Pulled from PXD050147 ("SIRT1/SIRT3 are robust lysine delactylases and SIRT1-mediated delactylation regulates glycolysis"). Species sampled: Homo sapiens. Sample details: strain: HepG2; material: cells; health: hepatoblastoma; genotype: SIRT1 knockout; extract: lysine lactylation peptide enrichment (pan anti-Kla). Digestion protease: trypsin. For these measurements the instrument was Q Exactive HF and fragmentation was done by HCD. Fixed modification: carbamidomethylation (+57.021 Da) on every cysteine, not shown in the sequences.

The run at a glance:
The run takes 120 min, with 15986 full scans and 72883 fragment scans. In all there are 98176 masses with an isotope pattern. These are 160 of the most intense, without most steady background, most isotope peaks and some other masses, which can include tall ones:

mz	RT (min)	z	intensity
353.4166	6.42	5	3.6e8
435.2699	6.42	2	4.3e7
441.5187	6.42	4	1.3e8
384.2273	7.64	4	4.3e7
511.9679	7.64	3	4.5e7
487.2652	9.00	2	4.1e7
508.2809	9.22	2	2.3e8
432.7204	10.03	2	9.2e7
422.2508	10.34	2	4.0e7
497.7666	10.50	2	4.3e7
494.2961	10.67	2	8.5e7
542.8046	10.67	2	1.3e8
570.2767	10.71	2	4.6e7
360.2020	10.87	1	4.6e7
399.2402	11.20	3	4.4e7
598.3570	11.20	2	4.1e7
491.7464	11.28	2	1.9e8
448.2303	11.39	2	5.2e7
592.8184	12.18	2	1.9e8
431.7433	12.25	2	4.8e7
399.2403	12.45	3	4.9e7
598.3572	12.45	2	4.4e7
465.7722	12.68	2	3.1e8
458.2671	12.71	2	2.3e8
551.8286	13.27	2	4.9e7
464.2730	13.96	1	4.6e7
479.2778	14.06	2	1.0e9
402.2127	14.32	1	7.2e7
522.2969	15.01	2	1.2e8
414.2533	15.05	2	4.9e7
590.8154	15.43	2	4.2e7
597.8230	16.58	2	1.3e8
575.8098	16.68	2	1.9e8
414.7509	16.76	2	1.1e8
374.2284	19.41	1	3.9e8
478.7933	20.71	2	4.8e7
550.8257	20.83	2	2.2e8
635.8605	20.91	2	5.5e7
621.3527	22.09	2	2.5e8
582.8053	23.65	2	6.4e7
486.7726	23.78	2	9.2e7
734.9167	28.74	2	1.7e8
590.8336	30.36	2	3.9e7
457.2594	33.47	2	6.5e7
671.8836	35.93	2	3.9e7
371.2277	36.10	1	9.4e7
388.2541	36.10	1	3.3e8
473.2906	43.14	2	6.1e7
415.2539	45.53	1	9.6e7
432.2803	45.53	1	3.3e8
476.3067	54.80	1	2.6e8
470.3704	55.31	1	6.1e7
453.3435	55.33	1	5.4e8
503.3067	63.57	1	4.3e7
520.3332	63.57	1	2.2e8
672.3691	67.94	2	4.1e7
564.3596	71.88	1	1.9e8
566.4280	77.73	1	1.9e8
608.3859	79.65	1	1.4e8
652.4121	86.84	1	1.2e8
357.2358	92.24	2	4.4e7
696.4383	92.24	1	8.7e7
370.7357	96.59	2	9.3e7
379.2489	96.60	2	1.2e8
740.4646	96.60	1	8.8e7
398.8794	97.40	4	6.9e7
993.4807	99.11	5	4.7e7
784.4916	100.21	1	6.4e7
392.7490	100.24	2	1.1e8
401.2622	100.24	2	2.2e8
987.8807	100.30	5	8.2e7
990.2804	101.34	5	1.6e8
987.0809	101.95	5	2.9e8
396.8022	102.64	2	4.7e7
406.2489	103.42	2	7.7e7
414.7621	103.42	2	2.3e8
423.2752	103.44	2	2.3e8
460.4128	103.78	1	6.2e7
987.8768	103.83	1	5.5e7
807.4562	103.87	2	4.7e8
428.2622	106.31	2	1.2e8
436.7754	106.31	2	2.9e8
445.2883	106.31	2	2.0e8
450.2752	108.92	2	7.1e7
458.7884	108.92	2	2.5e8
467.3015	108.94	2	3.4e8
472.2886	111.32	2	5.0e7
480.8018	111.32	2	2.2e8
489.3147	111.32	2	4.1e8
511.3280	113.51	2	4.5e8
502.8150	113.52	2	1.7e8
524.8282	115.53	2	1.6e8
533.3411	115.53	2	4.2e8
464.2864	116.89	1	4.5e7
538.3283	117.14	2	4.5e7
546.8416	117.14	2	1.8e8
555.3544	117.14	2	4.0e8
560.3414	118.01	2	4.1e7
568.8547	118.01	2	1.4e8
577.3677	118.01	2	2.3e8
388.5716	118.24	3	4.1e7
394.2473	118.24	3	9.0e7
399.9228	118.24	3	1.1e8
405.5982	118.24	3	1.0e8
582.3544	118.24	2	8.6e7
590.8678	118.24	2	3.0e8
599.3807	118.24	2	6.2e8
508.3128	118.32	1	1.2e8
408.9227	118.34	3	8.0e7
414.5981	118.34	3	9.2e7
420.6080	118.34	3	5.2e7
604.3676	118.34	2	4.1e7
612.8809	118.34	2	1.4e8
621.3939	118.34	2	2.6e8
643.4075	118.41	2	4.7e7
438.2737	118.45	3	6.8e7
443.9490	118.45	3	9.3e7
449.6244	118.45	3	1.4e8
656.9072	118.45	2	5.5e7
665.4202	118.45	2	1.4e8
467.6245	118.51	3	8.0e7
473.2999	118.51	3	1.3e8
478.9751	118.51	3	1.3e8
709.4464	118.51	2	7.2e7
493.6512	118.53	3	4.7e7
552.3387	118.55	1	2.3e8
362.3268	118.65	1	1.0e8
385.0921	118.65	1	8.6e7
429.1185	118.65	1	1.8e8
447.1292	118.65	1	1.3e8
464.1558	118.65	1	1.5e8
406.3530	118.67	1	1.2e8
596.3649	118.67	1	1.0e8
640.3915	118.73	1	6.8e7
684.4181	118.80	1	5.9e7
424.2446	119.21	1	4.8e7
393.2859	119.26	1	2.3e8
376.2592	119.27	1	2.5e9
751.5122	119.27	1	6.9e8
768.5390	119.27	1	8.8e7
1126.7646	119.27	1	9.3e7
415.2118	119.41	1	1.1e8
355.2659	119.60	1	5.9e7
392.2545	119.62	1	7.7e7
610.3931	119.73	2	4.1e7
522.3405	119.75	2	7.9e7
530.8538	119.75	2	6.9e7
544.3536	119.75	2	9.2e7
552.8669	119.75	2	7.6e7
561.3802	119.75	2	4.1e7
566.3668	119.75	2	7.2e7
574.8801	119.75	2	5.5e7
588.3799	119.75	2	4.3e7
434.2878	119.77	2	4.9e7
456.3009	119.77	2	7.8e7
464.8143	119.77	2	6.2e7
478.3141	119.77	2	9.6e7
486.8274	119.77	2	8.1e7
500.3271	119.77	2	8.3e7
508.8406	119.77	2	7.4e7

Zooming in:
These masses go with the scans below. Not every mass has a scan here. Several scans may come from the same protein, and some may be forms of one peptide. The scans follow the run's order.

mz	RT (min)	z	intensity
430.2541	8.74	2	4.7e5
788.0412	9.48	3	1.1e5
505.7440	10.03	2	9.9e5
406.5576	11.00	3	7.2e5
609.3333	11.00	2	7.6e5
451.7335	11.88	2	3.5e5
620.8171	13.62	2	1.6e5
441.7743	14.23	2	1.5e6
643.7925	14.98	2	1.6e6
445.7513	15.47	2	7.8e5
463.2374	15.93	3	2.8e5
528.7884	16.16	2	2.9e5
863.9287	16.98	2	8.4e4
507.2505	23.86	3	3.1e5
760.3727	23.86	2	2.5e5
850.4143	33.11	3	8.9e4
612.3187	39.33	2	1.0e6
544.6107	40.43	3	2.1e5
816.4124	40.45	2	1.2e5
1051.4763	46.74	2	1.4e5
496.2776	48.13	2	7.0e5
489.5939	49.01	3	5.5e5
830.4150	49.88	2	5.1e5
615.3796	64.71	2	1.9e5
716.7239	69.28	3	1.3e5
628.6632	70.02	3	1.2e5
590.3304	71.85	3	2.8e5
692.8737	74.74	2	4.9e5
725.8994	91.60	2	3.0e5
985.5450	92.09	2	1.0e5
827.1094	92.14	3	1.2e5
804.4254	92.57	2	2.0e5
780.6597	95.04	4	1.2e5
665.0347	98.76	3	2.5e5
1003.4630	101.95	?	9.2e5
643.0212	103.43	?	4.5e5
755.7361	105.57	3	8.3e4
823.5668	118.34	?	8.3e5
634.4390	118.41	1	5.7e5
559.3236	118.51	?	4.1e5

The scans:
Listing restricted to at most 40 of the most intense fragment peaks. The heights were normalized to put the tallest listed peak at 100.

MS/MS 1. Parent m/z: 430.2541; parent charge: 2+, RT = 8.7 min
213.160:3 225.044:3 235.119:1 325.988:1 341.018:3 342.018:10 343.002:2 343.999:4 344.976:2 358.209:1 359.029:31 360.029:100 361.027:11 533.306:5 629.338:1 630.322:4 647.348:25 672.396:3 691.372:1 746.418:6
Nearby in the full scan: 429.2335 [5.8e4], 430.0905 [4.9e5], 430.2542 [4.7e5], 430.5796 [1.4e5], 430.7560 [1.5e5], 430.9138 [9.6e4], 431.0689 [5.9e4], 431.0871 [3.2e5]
Fragment annotation: 213.160 b2, 358.209 y2-NH3, 533.306 y4, 629.338 y5-H2O, 630.322 y5-NH3, 647.348 y5, 746.418 y6
Peptide candidates: {"IVNGTK[+72.0211]R": "high"}

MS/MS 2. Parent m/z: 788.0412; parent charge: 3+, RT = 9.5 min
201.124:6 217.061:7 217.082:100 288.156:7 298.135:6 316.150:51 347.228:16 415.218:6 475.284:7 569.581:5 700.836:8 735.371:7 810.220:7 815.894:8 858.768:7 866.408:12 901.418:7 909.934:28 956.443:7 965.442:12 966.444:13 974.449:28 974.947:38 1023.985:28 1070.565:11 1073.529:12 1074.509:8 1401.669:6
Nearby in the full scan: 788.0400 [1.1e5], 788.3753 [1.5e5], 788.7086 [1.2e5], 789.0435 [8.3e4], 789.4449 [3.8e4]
Fragment annotation: 217.082 b2, 288.156 a3, 298.135 b3-H2O, 316.150 b3, 347.228 y2, 415.218 b4, 475.284 y3, 700.836 y11++, 815.894 y13++, 866.408 y14++, 901.418 y15-NH3++, 909.934 y15++, 965.442 y16-H2O++, 974.449 y16++, 974.947 y16++ M+1, 1023.985 y17++, 1070.565 y8, 1073.529 y18++
Peptide candidates: {"SEVVESTTESQDKENSHQK[+72.0211]K": "moderate", "SEVVESTTESQDKENSHQKK[+72.0211]": "very low"}

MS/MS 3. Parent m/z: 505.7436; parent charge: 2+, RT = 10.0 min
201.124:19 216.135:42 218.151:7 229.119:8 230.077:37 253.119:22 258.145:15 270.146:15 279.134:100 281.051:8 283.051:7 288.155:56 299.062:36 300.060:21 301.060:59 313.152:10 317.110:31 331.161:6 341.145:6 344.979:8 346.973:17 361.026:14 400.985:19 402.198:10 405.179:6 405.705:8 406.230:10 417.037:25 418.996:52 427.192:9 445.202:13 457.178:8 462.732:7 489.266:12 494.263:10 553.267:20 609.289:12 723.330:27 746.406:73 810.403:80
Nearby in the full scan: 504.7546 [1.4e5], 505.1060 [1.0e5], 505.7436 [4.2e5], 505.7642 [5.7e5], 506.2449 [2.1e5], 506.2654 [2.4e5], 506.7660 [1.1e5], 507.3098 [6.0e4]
Fragment annotation: 270.146 b2-H2O, 279.134 y2, 288.155 b2, 313.152 internal DSK-H2O, 317.110 internal NDS, 331.161 internal DSK, 402.198 b3, 445.202 internal NDSK, 494.263 y4, 609.289 y5, 723.330 y6
Peptide candidates: {"SK[+72.0211]NDSKPY": "high"}

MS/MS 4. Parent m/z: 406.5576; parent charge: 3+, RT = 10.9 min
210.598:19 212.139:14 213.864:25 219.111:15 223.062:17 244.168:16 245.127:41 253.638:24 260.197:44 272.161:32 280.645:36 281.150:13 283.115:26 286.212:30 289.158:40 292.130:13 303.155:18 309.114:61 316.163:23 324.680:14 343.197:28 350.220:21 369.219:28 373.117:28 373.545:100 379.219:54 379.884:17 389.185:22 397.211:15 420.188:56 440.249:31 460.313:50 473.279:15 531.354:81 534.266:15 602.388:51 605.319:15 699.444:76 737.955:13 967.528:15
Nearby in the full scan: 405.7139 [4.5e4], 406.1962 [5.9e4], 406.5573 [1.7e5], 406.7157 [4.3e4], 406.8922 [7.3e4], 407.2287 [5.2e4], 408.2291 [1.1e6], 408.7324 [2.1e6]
Fragment annotation: 260.197 y2, 343.197 internal AAK[+72.0211], 350.220 y6++, 373.117 b3-H2O, 440.249 internal PAAK[+72.0211], 460.313 y3, 531.354 y4, 602.388 y5, 699.444 y6
Peptide candidates: {"ENM[+15.9949]KPAAK[+72.0211]LK": "high"}

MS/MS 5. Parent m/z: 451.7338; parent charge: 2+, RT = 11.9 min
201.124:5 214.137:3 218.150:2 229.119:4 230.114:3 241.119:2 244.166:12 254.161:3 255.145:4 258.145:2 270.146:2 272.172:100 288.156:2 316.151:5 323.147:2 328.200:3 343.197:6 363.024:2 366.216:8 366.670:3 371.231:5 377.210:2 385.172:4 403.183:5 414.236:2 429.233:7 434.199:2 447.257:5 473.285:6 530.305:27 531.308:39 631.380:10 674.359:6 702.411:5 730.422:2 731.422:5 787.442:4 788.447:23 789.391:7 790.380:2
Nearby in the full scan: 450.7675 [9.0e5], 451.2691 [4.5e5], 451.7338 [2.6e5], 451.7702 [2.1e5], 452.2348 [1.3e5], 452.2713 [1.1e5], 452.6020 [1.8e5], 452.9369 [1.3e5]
Fragment annotation: 201.124 a2, 229.119 b2, 254.161 y2-H2O, 255.145 y2-NH3, 272.172 y2, 316.151 b5++, 385.172 internal DK[+72.0211]S-H2O, 403.183 internal DK[+72.0211]S, 429.233 b3
Peptide candidates: {"LDK[+72.0211]SDPR": "high"}

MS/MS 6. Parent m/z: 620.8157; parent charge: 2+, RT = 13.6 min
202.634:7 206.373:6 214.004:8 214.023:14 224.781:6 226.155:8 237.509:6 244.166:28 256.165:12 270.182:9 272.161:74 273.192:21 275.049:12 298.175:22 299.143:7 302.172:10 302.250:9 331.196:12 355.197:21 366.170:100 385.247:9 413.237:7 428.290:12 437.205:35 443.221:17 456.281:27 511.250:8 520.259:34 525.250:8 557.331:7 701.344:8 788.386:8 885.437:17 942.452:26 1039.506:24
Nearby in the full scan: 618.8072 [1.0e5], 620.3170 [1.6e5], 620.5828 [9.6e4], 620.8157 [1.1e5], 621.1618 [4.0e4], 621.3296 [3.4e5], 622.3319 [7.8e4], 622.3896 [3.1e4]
Fragment annotation: 226.155 y2-H2O, 244.166 y2, 270.182 a2, 298.175 b2, 331.196 y3, 355.197 b3, 443.221 y9++, 511.250 y11-H2O++, 520.259 y11++, 701.344 y7, 788.386 y8, 885.437 y9, 942.452 y10, 1039.506 y11
Peptide candidates: {"K[+72.0211]PGPSGPSESPK selected as M+1": "high"}

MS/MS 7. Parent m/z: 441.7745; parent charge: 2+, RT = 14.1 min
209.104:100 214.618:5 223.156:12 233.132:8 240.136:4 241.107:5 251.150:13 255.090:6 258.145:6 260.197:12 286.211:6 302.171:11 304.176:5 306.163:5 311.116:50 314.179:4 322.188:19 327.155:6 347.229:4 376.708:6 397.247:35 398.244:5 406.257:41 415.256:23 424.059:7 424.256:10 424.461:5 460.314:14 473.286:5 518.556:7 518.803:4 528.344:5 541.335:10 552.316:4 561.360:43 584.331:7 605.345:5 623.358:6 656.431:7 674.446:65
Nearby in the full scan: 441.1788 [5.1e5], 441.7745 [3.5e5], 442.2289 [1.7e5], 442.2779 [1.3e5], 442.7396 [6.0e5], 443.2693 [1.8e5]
Fragment annotation: 209.104 b2, 223.156 internal HL-CO, 251.150 internal HL, 260.197 y2, 302.171 internal TK[+72.0211], 304.176 b3-H2O, 322.188 b3, 397.247 y6-H2O++, 406.257 y6++, 415.256 internal LTK[+72.0211], 460.314 y3, 528.344 internal LTK[+72.0211]L, 552.316 internal HLTK[+72.0211], 561.360 y4, 605.345 b5-H2O, 623.358 b5, 656.431 y5-H2O, 674.446 y5
Peptide candidates: {"AHLTK[+72.0211]LK": "high"}

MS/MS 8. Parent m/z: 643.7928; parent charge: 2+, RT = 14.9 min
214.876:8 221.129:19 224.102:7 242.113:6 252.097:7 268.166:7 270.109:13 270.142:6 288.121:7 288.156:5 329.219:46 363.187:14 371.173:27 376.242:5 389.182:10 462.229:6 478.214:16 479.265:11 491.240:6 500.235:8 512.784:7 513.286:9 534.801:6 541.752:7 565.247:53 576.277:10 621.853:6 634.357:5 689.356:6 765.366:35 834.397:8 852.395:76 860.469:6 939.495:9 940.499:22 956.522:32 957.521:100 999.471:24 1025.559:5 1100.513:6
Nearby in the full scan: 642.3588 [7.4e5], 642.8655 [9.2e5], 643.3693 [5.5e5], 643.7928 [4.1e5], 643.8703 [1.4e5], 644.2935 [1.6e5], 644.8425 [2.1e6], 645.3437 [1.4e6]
Fragment annotation: 270.109 b3-H2O, 288.121 b3, 288.156 internal SK[+72.0211], 363.187 y3, 478.214 y4, 500.235 y8++, 541.752 y9-H2O++, 565.247 y5, 765.366 y6, 852.395 y7, 999.471 y8, 1100.513 y9
Peptide candidates: {"EGTFSK[+72.0211]SDSEK": "high"}

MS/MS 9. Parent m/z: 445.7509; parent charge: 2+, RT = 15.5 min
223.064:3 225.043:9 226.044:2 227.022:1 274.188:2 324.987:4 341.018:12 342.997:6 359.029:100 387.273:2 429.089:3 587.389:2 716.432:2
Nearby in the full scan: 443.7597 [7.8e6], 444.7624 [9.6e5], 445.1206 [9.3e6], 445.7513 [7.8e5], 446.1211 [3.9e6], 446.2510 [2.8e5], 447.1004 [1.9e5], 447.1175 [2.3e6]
Fragment annotation: 274.188 y2, 387.273 y3, 587.389 y4, 716.432 y5
Peptide candidates: {"SSEK[+72.0211]LVR": "low"}

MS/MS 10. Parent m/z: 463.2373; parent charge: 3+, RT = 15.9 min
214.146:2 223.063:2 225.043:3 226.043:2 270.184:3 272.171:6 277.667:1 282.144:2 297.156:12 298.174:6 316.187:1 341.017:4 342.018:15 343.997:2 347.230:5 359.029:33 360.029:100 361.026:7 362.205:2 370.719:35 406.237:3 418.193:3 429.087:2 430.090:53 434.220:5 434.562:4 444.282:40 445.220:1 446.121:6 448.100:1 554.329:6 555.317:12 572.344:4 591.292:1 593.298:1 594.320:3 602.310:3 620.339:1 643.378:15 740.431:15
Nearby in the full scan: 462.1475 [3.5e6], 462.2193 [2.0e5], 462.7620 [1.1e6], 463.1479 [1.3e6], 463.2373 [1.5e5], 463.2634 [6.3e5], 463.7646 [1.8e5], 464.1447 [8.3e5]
Fragment annotation: 347.230 y2, 593.298 y9-H2O++, 602.310 y9++, 620.339 y4
Peptide candidates: {"SPQRPSDWSK[+72.0211]K": "very low", "SPQRPSDWSKK[+72.0211]": "very low"}

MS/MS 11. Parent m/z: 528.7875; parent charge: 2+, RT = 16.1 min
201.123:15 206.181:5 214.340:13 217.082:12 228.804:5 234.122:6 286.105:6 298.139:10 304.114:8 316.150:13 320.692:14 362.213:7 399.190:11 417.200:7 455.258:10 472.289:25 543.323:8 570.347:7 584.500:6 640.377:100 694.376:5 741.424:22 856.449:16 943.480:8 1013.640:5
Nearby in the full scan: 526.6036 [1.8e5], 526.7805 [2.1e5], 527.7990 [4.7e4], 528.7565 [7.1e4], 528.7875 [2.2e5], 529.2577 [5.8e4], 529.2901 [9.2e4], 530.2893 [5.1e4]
Fragment annotation: 201.123 b2, 217.082 internal DT, 286.105 internal SDT-H2O, 298.139 b3-H2O, 304.114 internal SDT, 316.150 b3, 320.692 y5++, 362.213 y6-H2O++, 399.190 b4-H2O, 417.200 b4, 455.258 y3-NH3, 472.289 y3, 543.323 y4, 640.377 y5, 741.424 y6, 856.449 y7, 943.480 y8
Peptide candidates: {"LSDTPAPK[+72.0211]R": "high"}

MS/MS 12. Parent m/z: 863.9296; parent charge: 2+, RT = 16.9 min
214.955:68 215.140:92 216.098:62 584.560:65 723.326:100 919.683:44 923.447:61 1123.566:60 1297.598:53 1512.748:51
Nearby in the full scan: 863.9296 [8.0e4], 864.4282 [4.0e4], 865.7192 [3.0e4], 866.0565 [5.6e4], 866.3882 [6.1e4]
Fragment annotation: 215.140 b2, 216.098 internal SQ, 723.326 y7, 923.447 y8, 1123.566 y10
Peptide candidates: {"TISQSSSLK[+72.0211]SSSNSNK": "low"}

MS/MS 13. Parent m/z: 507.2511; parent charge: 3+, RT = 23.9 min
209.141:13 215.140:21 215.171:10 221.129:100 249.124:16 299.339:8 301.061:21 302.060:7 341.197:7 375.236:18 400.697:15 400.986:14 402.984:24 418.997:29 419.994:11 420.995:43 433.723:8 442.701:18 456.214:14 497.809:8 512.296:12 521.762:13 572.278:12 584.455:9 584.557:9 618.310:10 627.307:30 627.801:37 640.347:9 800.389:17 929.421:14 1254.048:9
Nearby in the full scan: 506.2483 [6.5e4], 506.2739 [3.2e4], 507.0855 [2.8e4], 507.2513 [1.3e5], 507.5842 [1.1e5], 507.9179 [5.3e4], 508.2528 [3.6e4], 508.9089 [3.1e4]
Fragment annotation: 215.140 internal TL, 221.129 a2, 249.124 b2, 375.236 y2, 400.697 y5++, 456.214 y6-H2O++, 512.296 y3, 521.762 y7++, 572.278 y8++, 627.307 y9-H2O++, 627.801 y9-NH3++, 640.347 y4, 800.389 y5, 929.421 y6
Peptide candidates: {"TFQTLECQHK[+72.0211]R": "high"}

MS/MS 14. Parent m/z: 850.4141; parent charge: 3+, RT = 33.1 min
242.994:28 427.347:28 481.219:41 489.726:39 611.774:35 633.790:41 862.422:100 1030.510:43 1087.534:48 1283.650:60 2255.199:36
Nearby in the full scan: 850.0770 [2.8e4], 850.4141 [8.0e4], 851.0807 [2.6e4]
Fragment annotation: 489.726 b9++, 862.422 y8, 1030.510 y10, 1087.534 y11, 1283.650 y13
Peptide candidates: {"HGGSHQSSK[+72.0211]WTPVGPAPSTSQSQK selected as M+1": "low"}

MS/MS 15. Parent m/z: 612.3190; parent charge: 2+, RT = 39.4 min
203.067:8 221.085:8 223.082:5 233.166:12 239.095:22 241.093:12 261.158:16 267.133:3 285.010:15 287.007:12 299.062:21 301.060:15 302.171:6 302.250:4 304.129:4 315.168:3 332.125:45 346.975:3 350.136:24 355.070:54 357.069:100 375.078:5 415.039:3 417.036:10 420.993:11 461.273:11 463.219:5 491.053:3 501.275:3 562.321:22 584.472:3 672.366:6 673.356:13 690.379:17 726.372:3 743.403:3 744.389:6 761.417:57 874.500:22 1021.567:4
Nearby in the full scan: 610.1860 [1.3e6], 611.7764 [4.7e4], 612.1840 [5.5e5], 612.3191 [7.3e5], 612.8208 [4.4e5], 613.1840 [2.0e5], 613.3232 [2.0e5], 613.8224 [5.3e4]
Fragment annotation: 203.067 b2, 261.158 y2, 302.171 internal TK[+72.0211], 315.168 internal K[+72.0211]N, 332.125 b3-H2O, 350.136 b3, 461.273 y3, 463.219 b4, 562.321 y4, 672.366 y5-H2O, 673.356 y5-NH3, 690.379 y5, 743.403 y6-H2O, 744.389 y6-NH3, 761.417 y6, 874.500 y7, 1021.567 y8
Peptide candidates: {"DSFLAQTK[+72.0211]NK": "high"}

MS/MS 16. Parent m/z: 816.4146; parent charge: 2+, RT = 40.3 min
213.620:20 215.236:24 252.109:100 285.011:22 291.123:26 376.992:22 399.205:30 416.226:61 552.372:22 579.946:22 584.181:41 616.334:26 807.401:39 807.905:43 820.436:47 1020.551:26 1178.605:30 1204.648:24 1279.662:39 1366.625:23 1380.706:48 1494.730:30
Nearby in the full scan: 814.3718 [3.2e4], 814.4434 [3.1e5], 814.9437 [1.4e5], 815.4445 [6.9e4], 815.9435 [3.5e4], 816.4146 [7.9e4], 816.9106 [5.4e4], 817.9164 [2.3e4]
Fragment annotation: 252.109 b2, 399.205 y4-NH3, 416.226 y4, 616.334 y6, 807.401 prec-H2O++, 807.905 prec-NH3++, 820.436 y8, 1020.551 y9, 1178.605 y11, 1279.662 y12, 1380.706 y13, 1494.730 y14
Peptide candidates: {"HNTTSAK[+72.0211]GFLSPGSR": "high"}

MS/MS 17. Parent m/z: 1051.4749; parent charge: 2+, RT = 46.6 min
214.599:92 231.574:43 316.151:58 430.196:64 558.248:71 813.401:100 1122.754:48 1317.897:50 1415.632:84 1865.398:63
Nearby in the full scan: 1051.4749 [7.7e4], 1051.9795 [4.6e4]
Fragment annotation: 316.151 b2, 430.196 b3, 558.248 b4, 813.401 y7, 1415.632 y13
Peptide candidates: {"K[+72.0211]DNQESSDAELSSSEYIK": "low"}

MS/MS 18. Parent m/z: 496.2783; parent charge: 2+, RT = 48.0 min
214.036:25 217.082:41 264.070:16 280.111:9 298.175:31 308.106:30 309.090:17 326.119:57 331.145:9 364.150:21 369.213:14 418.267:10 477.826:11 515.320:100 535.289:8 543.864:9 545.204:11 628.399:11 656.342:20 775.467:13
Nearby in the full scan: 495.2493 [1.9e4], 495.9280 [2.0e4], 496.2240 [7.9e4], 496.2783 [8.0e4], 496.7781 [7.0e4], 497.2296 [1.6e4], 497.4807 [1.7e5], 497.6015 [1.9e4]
Fragment annotation: 217.082 b2, 298.175 internal PK[+72.0211], 364.150 b3, 369.213 internal PK[+72.0211]A, 418.267 y3, 515.320 y4, 628.399 y5, 775.467 y6
Peptide candidates: {"TDFLPK[+72.0211]AK": "high"}

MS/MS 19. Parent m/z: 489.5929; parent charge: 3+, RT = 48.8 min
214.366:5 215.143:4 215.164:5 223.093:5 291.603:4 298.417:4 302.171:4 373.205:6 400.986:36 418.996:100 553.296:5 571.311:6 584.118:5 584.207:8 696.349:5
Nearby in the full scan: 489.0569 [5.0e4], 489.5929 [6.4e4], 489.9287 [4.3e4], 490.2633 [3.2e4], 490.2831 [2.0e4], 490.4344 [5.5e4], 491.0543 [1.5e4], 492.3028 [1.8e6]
Fragment annotation: 302.171 b2, 373.205 b3, 553.296 b5-H2O, 571.311 b5, 696.349 y5
Peptide candidates: {"K[+72.0211]TAPTLSPEHWK": "low"}

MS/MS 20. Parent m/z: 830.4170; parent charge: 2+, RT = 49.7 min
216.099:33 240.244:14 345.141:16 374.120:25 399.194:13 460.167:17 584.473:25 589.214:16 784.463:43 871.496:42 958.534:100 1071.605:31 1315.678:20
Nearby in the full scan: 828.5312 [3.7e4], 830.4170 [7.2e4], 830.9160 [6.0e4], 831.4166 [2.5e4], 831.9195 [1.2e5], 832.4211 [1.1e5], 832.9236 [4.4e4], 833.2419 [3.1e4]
Fragment annotation: 216.099 b2, 345.141 b3, 374.120 internal EDE, 460.167 b4, 589.214 b5, 784.463 y6, 871.496 y7, 958.534 y8, 1071.605 y9, 1315.678 y11
Peptide candidates: {"SQEDEISSPVNK[+72.0211]VR": "high"}

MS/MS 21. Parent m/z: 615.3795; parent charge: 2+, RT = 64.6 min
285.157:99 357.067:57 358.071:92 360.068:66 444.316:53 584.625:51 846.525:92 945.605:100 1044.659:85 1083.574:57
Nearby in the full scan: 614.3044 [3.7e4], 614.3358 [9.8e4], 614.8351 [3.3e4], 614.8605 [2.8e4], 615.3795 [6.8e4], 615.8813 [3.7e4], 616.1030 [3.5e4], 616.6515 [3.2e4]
Fragment annotation: 285.157 b3, 444.316 y4, 846.525 y7, 1044.659 y9
Peptide candidates: {"GQVVTK[+72.0211]TALLK": "low"}

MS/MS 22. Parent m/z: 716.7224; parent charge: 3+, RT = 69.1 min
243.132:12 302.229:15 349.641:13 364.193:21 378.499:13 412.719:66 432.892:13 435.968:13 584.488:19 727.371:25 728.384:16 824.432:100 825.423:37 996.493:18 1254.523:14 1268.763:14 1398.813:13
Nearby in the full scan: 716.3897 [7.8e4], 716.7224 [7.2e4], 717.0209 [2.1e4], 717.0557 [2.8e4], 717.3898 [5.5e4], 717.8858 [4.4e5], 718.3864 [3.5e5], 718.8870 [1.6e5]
Fragment annotation: 364.193 y7++, 412.719 y8++, 727.371 y7, 824.432 y8
Peptide candidates: {"K[+72.0211]PALFPEPAKTAPPASPEAR selected as M+1": "very low", "KPALFPEPAK[+72.0211]TAPPASPEAR selected as M+1": "very low"}

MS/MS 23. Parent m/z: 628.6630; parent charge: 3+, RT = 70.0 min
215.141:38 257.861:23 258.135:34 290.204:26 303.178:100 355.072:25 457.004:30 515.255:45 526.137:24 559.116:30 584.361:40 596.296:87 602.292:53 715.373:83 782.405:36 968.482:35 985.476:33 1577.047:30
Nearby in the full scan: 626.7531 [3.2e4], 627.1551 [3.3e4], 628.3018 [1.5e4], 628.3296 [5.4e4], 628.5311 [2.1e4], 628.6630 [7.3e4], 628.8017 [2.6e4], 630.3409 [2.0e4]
Fragment annotation: 258.135 y4++, 303.178 y2, 515.255 y4, 602.292 y5, 715.373 y6, 782.405 b8, 968.482 b9
Peptide candidates: {"KPSGSPDLWK[+72.0211]LSPDQR selected as M+1": "low"}

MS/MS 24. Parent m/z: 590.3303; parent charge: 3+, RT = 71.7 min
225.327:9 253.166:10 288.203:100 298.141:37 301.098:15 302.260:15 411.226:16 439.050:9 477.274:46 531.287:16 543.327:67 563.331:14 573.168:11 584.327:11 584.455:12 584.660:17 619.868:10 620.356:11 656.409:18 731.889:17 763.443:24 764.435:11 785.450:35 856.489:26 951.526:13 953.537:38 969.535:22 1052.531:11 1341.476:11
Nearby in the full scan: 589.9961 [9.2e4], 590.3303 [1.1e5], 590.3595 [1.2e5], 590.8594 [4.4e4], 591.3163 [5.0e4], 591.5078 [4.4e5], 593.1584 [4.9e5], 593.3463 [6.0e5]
Fragment annotation: 288.203 y2, 531.287 y4, 563.331 y9++, 584.327 prec-NH3+++, 584.660 prec-NH3+++ M+1, 619.868 y10++, 731.889 b12-H2O++, 763.443 y12++, 951.526 y8-H2O, 969.535 y8
Peptide candidates: {"QNSK[+72.0211]LRPEVLQDLR selected as M+1": "low"}

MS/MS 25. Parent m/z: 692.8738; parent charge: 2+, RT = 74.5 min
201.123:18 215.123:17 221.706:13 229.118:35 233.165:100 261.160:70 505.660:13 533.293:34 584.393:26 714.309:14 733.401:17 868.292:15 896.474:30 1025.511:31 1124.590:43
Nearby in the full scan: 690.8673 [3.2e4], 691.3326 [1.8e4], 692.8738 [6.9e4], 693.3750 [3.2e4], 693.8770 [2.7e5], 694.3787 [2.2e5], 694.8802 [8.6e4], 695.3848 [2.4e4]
Fragment annotation: 201.123 internal VE-CO, 229.118 internal VE, 233.165 a2, 261.160 b2, 533.293 y5, 733.401 y6, 896.474 y7, 1025.511 y8, 1124.590 y9
Peptide candidates: {"FLVEYK[+72.0211]SAVEK": "moderate"}

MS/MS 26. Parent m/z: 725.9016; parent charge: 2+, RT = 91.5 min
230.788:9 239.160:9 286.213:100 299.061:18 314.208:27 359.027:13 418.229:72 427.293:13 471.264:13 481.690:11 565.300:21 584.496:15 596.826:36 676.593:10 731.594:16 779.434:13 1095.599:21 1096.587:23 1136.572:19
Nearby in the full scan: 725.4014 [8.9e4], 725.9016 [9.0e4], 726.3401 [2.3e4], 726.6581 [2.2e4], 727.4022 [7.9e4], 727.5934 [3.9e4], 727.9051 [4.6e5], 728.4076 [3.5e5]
Fragment annotation: 286.213 a2, 314.208 b2, 418.229 y4, 427.293 b3, 565.300 y5, 779.434 y7, 1136.572 y10
Peptide candidates: {"K[+72.0211]LLEDTLFPSSK selected as M+1": "low"}

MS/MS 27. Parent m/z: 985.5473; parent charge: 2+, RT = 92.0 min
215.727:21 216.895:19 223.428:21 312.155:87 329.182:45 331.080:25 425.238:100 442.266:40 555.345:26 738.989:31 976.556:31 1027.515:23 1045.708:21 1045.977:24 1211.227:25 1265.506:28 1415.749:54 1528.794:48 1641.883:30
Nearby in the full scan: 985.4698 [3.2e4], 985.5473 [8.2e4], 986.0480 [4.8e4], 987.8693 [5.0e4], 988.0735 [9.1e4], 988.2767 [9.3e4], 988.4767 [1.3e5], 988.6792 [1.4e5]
Fragment annotation: 312.155 b2-NH3, 329.182 b2, 425.238 b3-NH3, 442.266 b3, 555.345 b4, 976.556 prec-H2O++, 1415.749 y12, 1528.794 y13, 1641.883 y14
Peptide candidates: {"QK[+72.0211]LIAEQTLQENLIEK": "low"}

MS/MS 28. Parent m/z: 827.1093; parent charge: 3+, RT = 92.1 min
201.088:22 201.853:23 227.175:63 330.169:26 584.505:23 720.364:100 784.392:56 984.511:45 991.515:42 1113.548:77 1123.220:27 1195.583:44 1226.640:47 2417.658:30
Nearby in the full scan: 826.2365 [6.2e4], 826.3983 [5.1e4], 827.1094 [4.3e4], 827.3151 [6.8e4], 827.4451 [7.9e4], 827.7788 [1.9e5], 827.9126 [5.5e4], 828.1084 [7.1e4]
Fragment annotation: 201.088 internal AE, 227.175 b2, 784.392 y7, 984.511 y8, 1113.548 y9, 1226.640 y10
Peptide candidates: {"LIAEQTLQENLIEK[+72.0211]GSNLHEK": "low"}

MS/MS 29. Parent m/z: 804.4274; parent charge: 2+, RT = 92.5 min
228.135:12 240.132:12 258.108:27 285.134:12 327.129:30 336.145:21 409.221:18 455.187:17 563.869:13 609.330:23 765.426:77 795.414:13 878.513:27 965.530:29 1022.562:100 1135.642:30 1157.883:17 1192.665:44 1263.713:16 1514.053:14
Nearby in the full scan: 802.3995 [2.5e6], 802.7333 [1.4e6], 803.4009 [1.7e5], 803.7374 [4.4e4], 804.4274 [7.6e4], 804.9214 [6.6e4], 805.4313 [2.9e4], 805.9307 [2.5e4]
Fragment annotation: 228.135 internal GLG, 258.108 b3, 327.129 b4-H2O, 409.221 y3, 455.187 b6-H2O, 609.330 y4, 765.426 y6, 795.414 prec-H2O++, 878.513 y7, 965.530 y8, 1022.562 y9, 1135.642 y10, 1192.665 y11, 1263.713 y12
Peptide candidates: {"DAASAGLGSIGVK[+72.0211]FSR": "high"}

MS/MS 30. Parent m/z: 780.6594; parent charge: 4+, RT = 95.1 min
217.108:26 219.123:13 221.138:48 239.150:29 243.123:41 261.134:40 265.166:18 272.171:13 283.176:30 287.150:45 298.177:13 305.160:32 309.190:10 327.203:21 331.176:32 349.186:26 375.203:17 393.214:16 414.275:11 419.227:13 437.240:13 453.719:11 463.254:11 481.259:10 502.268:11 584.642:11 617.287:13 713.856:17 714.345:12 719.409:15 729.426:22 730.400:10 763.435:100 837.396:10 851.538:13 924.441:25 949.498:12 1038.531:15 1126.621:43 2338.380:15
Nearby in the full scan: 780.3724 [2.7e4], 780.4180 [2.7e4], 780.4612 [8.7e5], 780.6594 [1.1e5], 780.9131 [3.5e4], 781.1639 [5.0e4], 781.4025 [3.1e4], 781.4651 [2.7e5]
Fragment annotation: 243.123 y4-NH3++, 265.166 b3-H2O, 272.171 y2, 283.176 b3, 453.719 b10-H2O++, 502.268 y4, 617.287 y5, 837.396 b9, 924.441 b10, 949.498 y17++, 1126.621 y10
Peptide candidates: {"KPGPSGPSESPK[+72.0211]AASDIWKPVLSIDTEPR selected as M+1": "very low"}

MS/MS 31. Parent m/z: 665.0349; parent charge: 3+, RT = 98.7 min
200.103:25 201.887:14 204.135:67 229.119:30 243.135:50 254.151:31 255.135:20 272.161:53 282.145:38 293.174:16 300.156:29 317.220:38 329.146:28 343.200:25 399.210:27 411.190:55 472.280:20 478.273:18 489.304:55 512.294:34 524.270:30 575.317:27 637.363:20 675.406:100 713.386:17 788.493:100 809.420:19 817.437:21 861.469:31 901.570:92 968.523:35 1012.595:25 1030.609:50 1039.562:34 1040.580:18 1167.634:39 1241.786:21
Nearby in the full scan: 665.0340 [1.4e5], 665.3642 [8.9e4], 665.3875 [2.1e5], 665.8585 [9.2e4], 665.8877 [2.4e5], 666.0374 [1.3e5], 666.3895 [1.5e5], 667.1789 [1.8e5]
Fragment annotation: 254.151 b2-H2O, 255.135 b2-NH3, 272.161 b2, 329.146 internal AQE, 343.200 b3, 399.210 y3, 512.294 y4, 575.317 y10-H2O++, 713.386 b6, 817.437 y14-NH3++, 861.469 y15++, 968.523 y8, 1039.562 y9, 1167.634 y10
Peptide candidates: {"AK[+72.0211]AQELIQATNQILSHR": "high"}

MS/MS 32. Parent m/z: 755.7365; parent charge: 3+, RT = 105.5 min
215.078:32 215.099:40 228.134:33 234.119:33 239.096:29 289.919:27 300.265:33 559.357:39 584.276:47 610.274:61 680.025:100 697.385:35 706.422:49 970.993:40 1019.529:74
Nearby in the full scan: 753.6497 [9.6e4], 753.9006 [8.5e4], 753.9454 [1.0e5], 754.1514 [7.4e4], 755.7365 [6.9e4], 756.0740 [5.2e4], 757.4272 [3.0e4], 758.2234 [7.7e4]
Fragment annotation: 228.134 b3, 559.357 y4, 680.025 y17+++, 706.422 y5, 970.993 y16++, 1019.529 y17++
Peptide candidates: {"GAVPPSIQDLTDHDLFAIK[+72.0211]R": "very low"}

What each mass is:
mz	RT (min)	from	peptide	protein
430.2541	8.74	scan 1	IVNGTK[+72.0211]R	RIF1
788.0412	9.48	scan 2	SEVVESTTESQDKENSHQK[+72.0211]K (site uncertain)	RIF1
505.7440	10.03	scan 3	SK[+72.0211]NDSKPY	CELF1 (or a close relative)
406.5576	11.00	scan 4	ENM[+15.9949]KPAAK[+72.0211]LK	RIF1
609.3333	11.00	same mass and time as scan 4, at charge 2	ENM[+15.9949]KPAAK[+72.0211]LK	RIF1
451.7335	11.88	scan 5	LDK[+72.0211]SDPR	SCAF1
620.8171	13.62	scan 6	K[+72.0211]PGPSGPSESPK selected as M+1	CHAMP1
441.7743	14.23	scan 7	AHLTK[+72.0211]LK	AFF4
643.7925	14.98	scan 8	EGTFSK[+72.0211]SDSEK	RIF1
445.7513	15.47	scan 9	SSEK[+72.0211]LVR (only a guess)	RIF1 (or a close relative), if the peptide is right
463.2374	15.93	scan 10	SPQRPSDWSK[+72.0211]K (only a guess)	RIF1, if the peptide is right
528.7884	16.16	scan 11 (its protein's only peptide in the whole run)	LSDTPAPK[+72.0211]R	INO80E (rests on one peptide)
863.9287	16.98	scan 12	TISQSSSLK[+72.0211]SSSNSNK (only a guess)	AFF4, if the peptide is right
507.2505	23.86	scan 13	TFQTLECQHK[+72.0211]R	RIF1
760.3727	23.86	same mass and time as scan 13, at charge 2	TFQTLECQHK[+72.0211]R	RIF1
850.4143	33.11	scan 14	HGGSHQSSK[+72.0211]WTPVGPAPSTSQSQK selected as M+1 (only a guess)	AFF4, if the peptide is right
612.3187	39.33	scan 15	DSFLAQTK[+72.0211]NK	RIF1
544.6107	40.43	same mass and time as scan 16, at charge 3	HNTTSAK[+72.0211]GFLSPGSR	RIF1
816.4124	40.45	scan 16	HNTTSAK[+72.0211]GFLSPGSR	RIF1
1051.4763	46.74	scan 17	K[+72.0211]DNQESSDAELSSSEYIK (only a guess)	CHAMP1, if the peptide is right
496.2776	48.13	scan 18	TDFLPK[+72.0211]AK	RIF1
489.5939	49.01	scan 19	K[+72.0211]TAPTLSPEHWK (only a guess)	CHAMP1, if the peptide is right
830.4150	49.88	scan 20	SQEDEISSPVNK[+72.0211]VR	RIF1
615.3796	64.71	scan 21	GQVVTK[+72.0211]TALLK (only a guess)	UBR4, if the peptide is right
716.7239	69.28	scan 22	K[+72.0211]PALFPEPAKTAPPASPEAR selected as M+1 (only a guess)	CHAMP1, if the peptide is right
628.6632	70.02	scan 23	KPSGSPDLWK[+72.0211]LSPDQR selected as M+1 (only a guess)	CHAMP1, if the peptide is right
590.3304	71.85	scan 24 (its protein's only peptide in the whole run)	QNSK[+72.0211]LRPEVLQDLR selected as M+1 (only a guess)	HPCAL1, if the peptide is right (rests on one peptide)
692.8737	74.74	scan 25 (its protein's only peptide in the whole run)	FLVEYK[+72.0211]SAVEK (uncertain)	HAT1, if the peptide is right (rests on one peptide)
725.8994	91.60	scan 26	K[+72.0211]LLEDTLFPSSK selected as M+1 (only a guess)	CHAMP1, if the peptide is right
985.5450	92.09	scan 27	QK[+72.0211]LIAEQTLQENLIEK (only a guess)	RIF1, if the peptide is right
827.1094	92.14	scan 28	LIAEQTLQENLIEK[+72.0211]GSNLHEK (only a guess)	RIF1, if the peptide is right
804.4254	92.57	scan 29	DAASAGLGSIGVK[+72.0211]FSR	SCAF1
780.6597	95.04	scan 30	KPGPSGPSESPK[+72.0211]AASDIWKPVLSIDTEPR selected as M+1 (only a guess)	CHAMP1, if the peptide is right
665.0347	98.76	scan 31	AK[+72.0211]AQELIQATNQILSHR	SCAF1
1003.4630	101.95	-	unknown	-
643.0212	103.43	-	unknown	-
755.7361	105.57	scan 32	GAVPPSIQDLTDHDLFAIK[+72.0211]R (only a guess)	SCAF1, if the peptide is right
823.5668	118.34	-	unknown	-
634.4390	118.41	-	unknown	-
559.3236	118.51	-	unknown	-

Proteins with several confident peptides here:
- Scans 1, 2, 4, 8, 13, 15, 16, 18 and 20: 9 peptides of Telomere-associated protein RIF1 (RIF1, Q5UIP0). These scans cover residues 1007-1016, 1018-1027, 1259-1266, 1269-1286, 1422-1441, 1712-1722, 2189-2202 and 2250-2264 of its 2472 residues. Scans 9, 10, 27 and 28 may belong here too.
- Scans 5, 29 and 31: 3 peptides of Splicing factor, arginine/serine-rich 19 (SCAF1, Q9H7N4). These scans cover residues 710-716, 853-868 and 1122-1138 of its 1312 residues. Scan 32 may belong here too.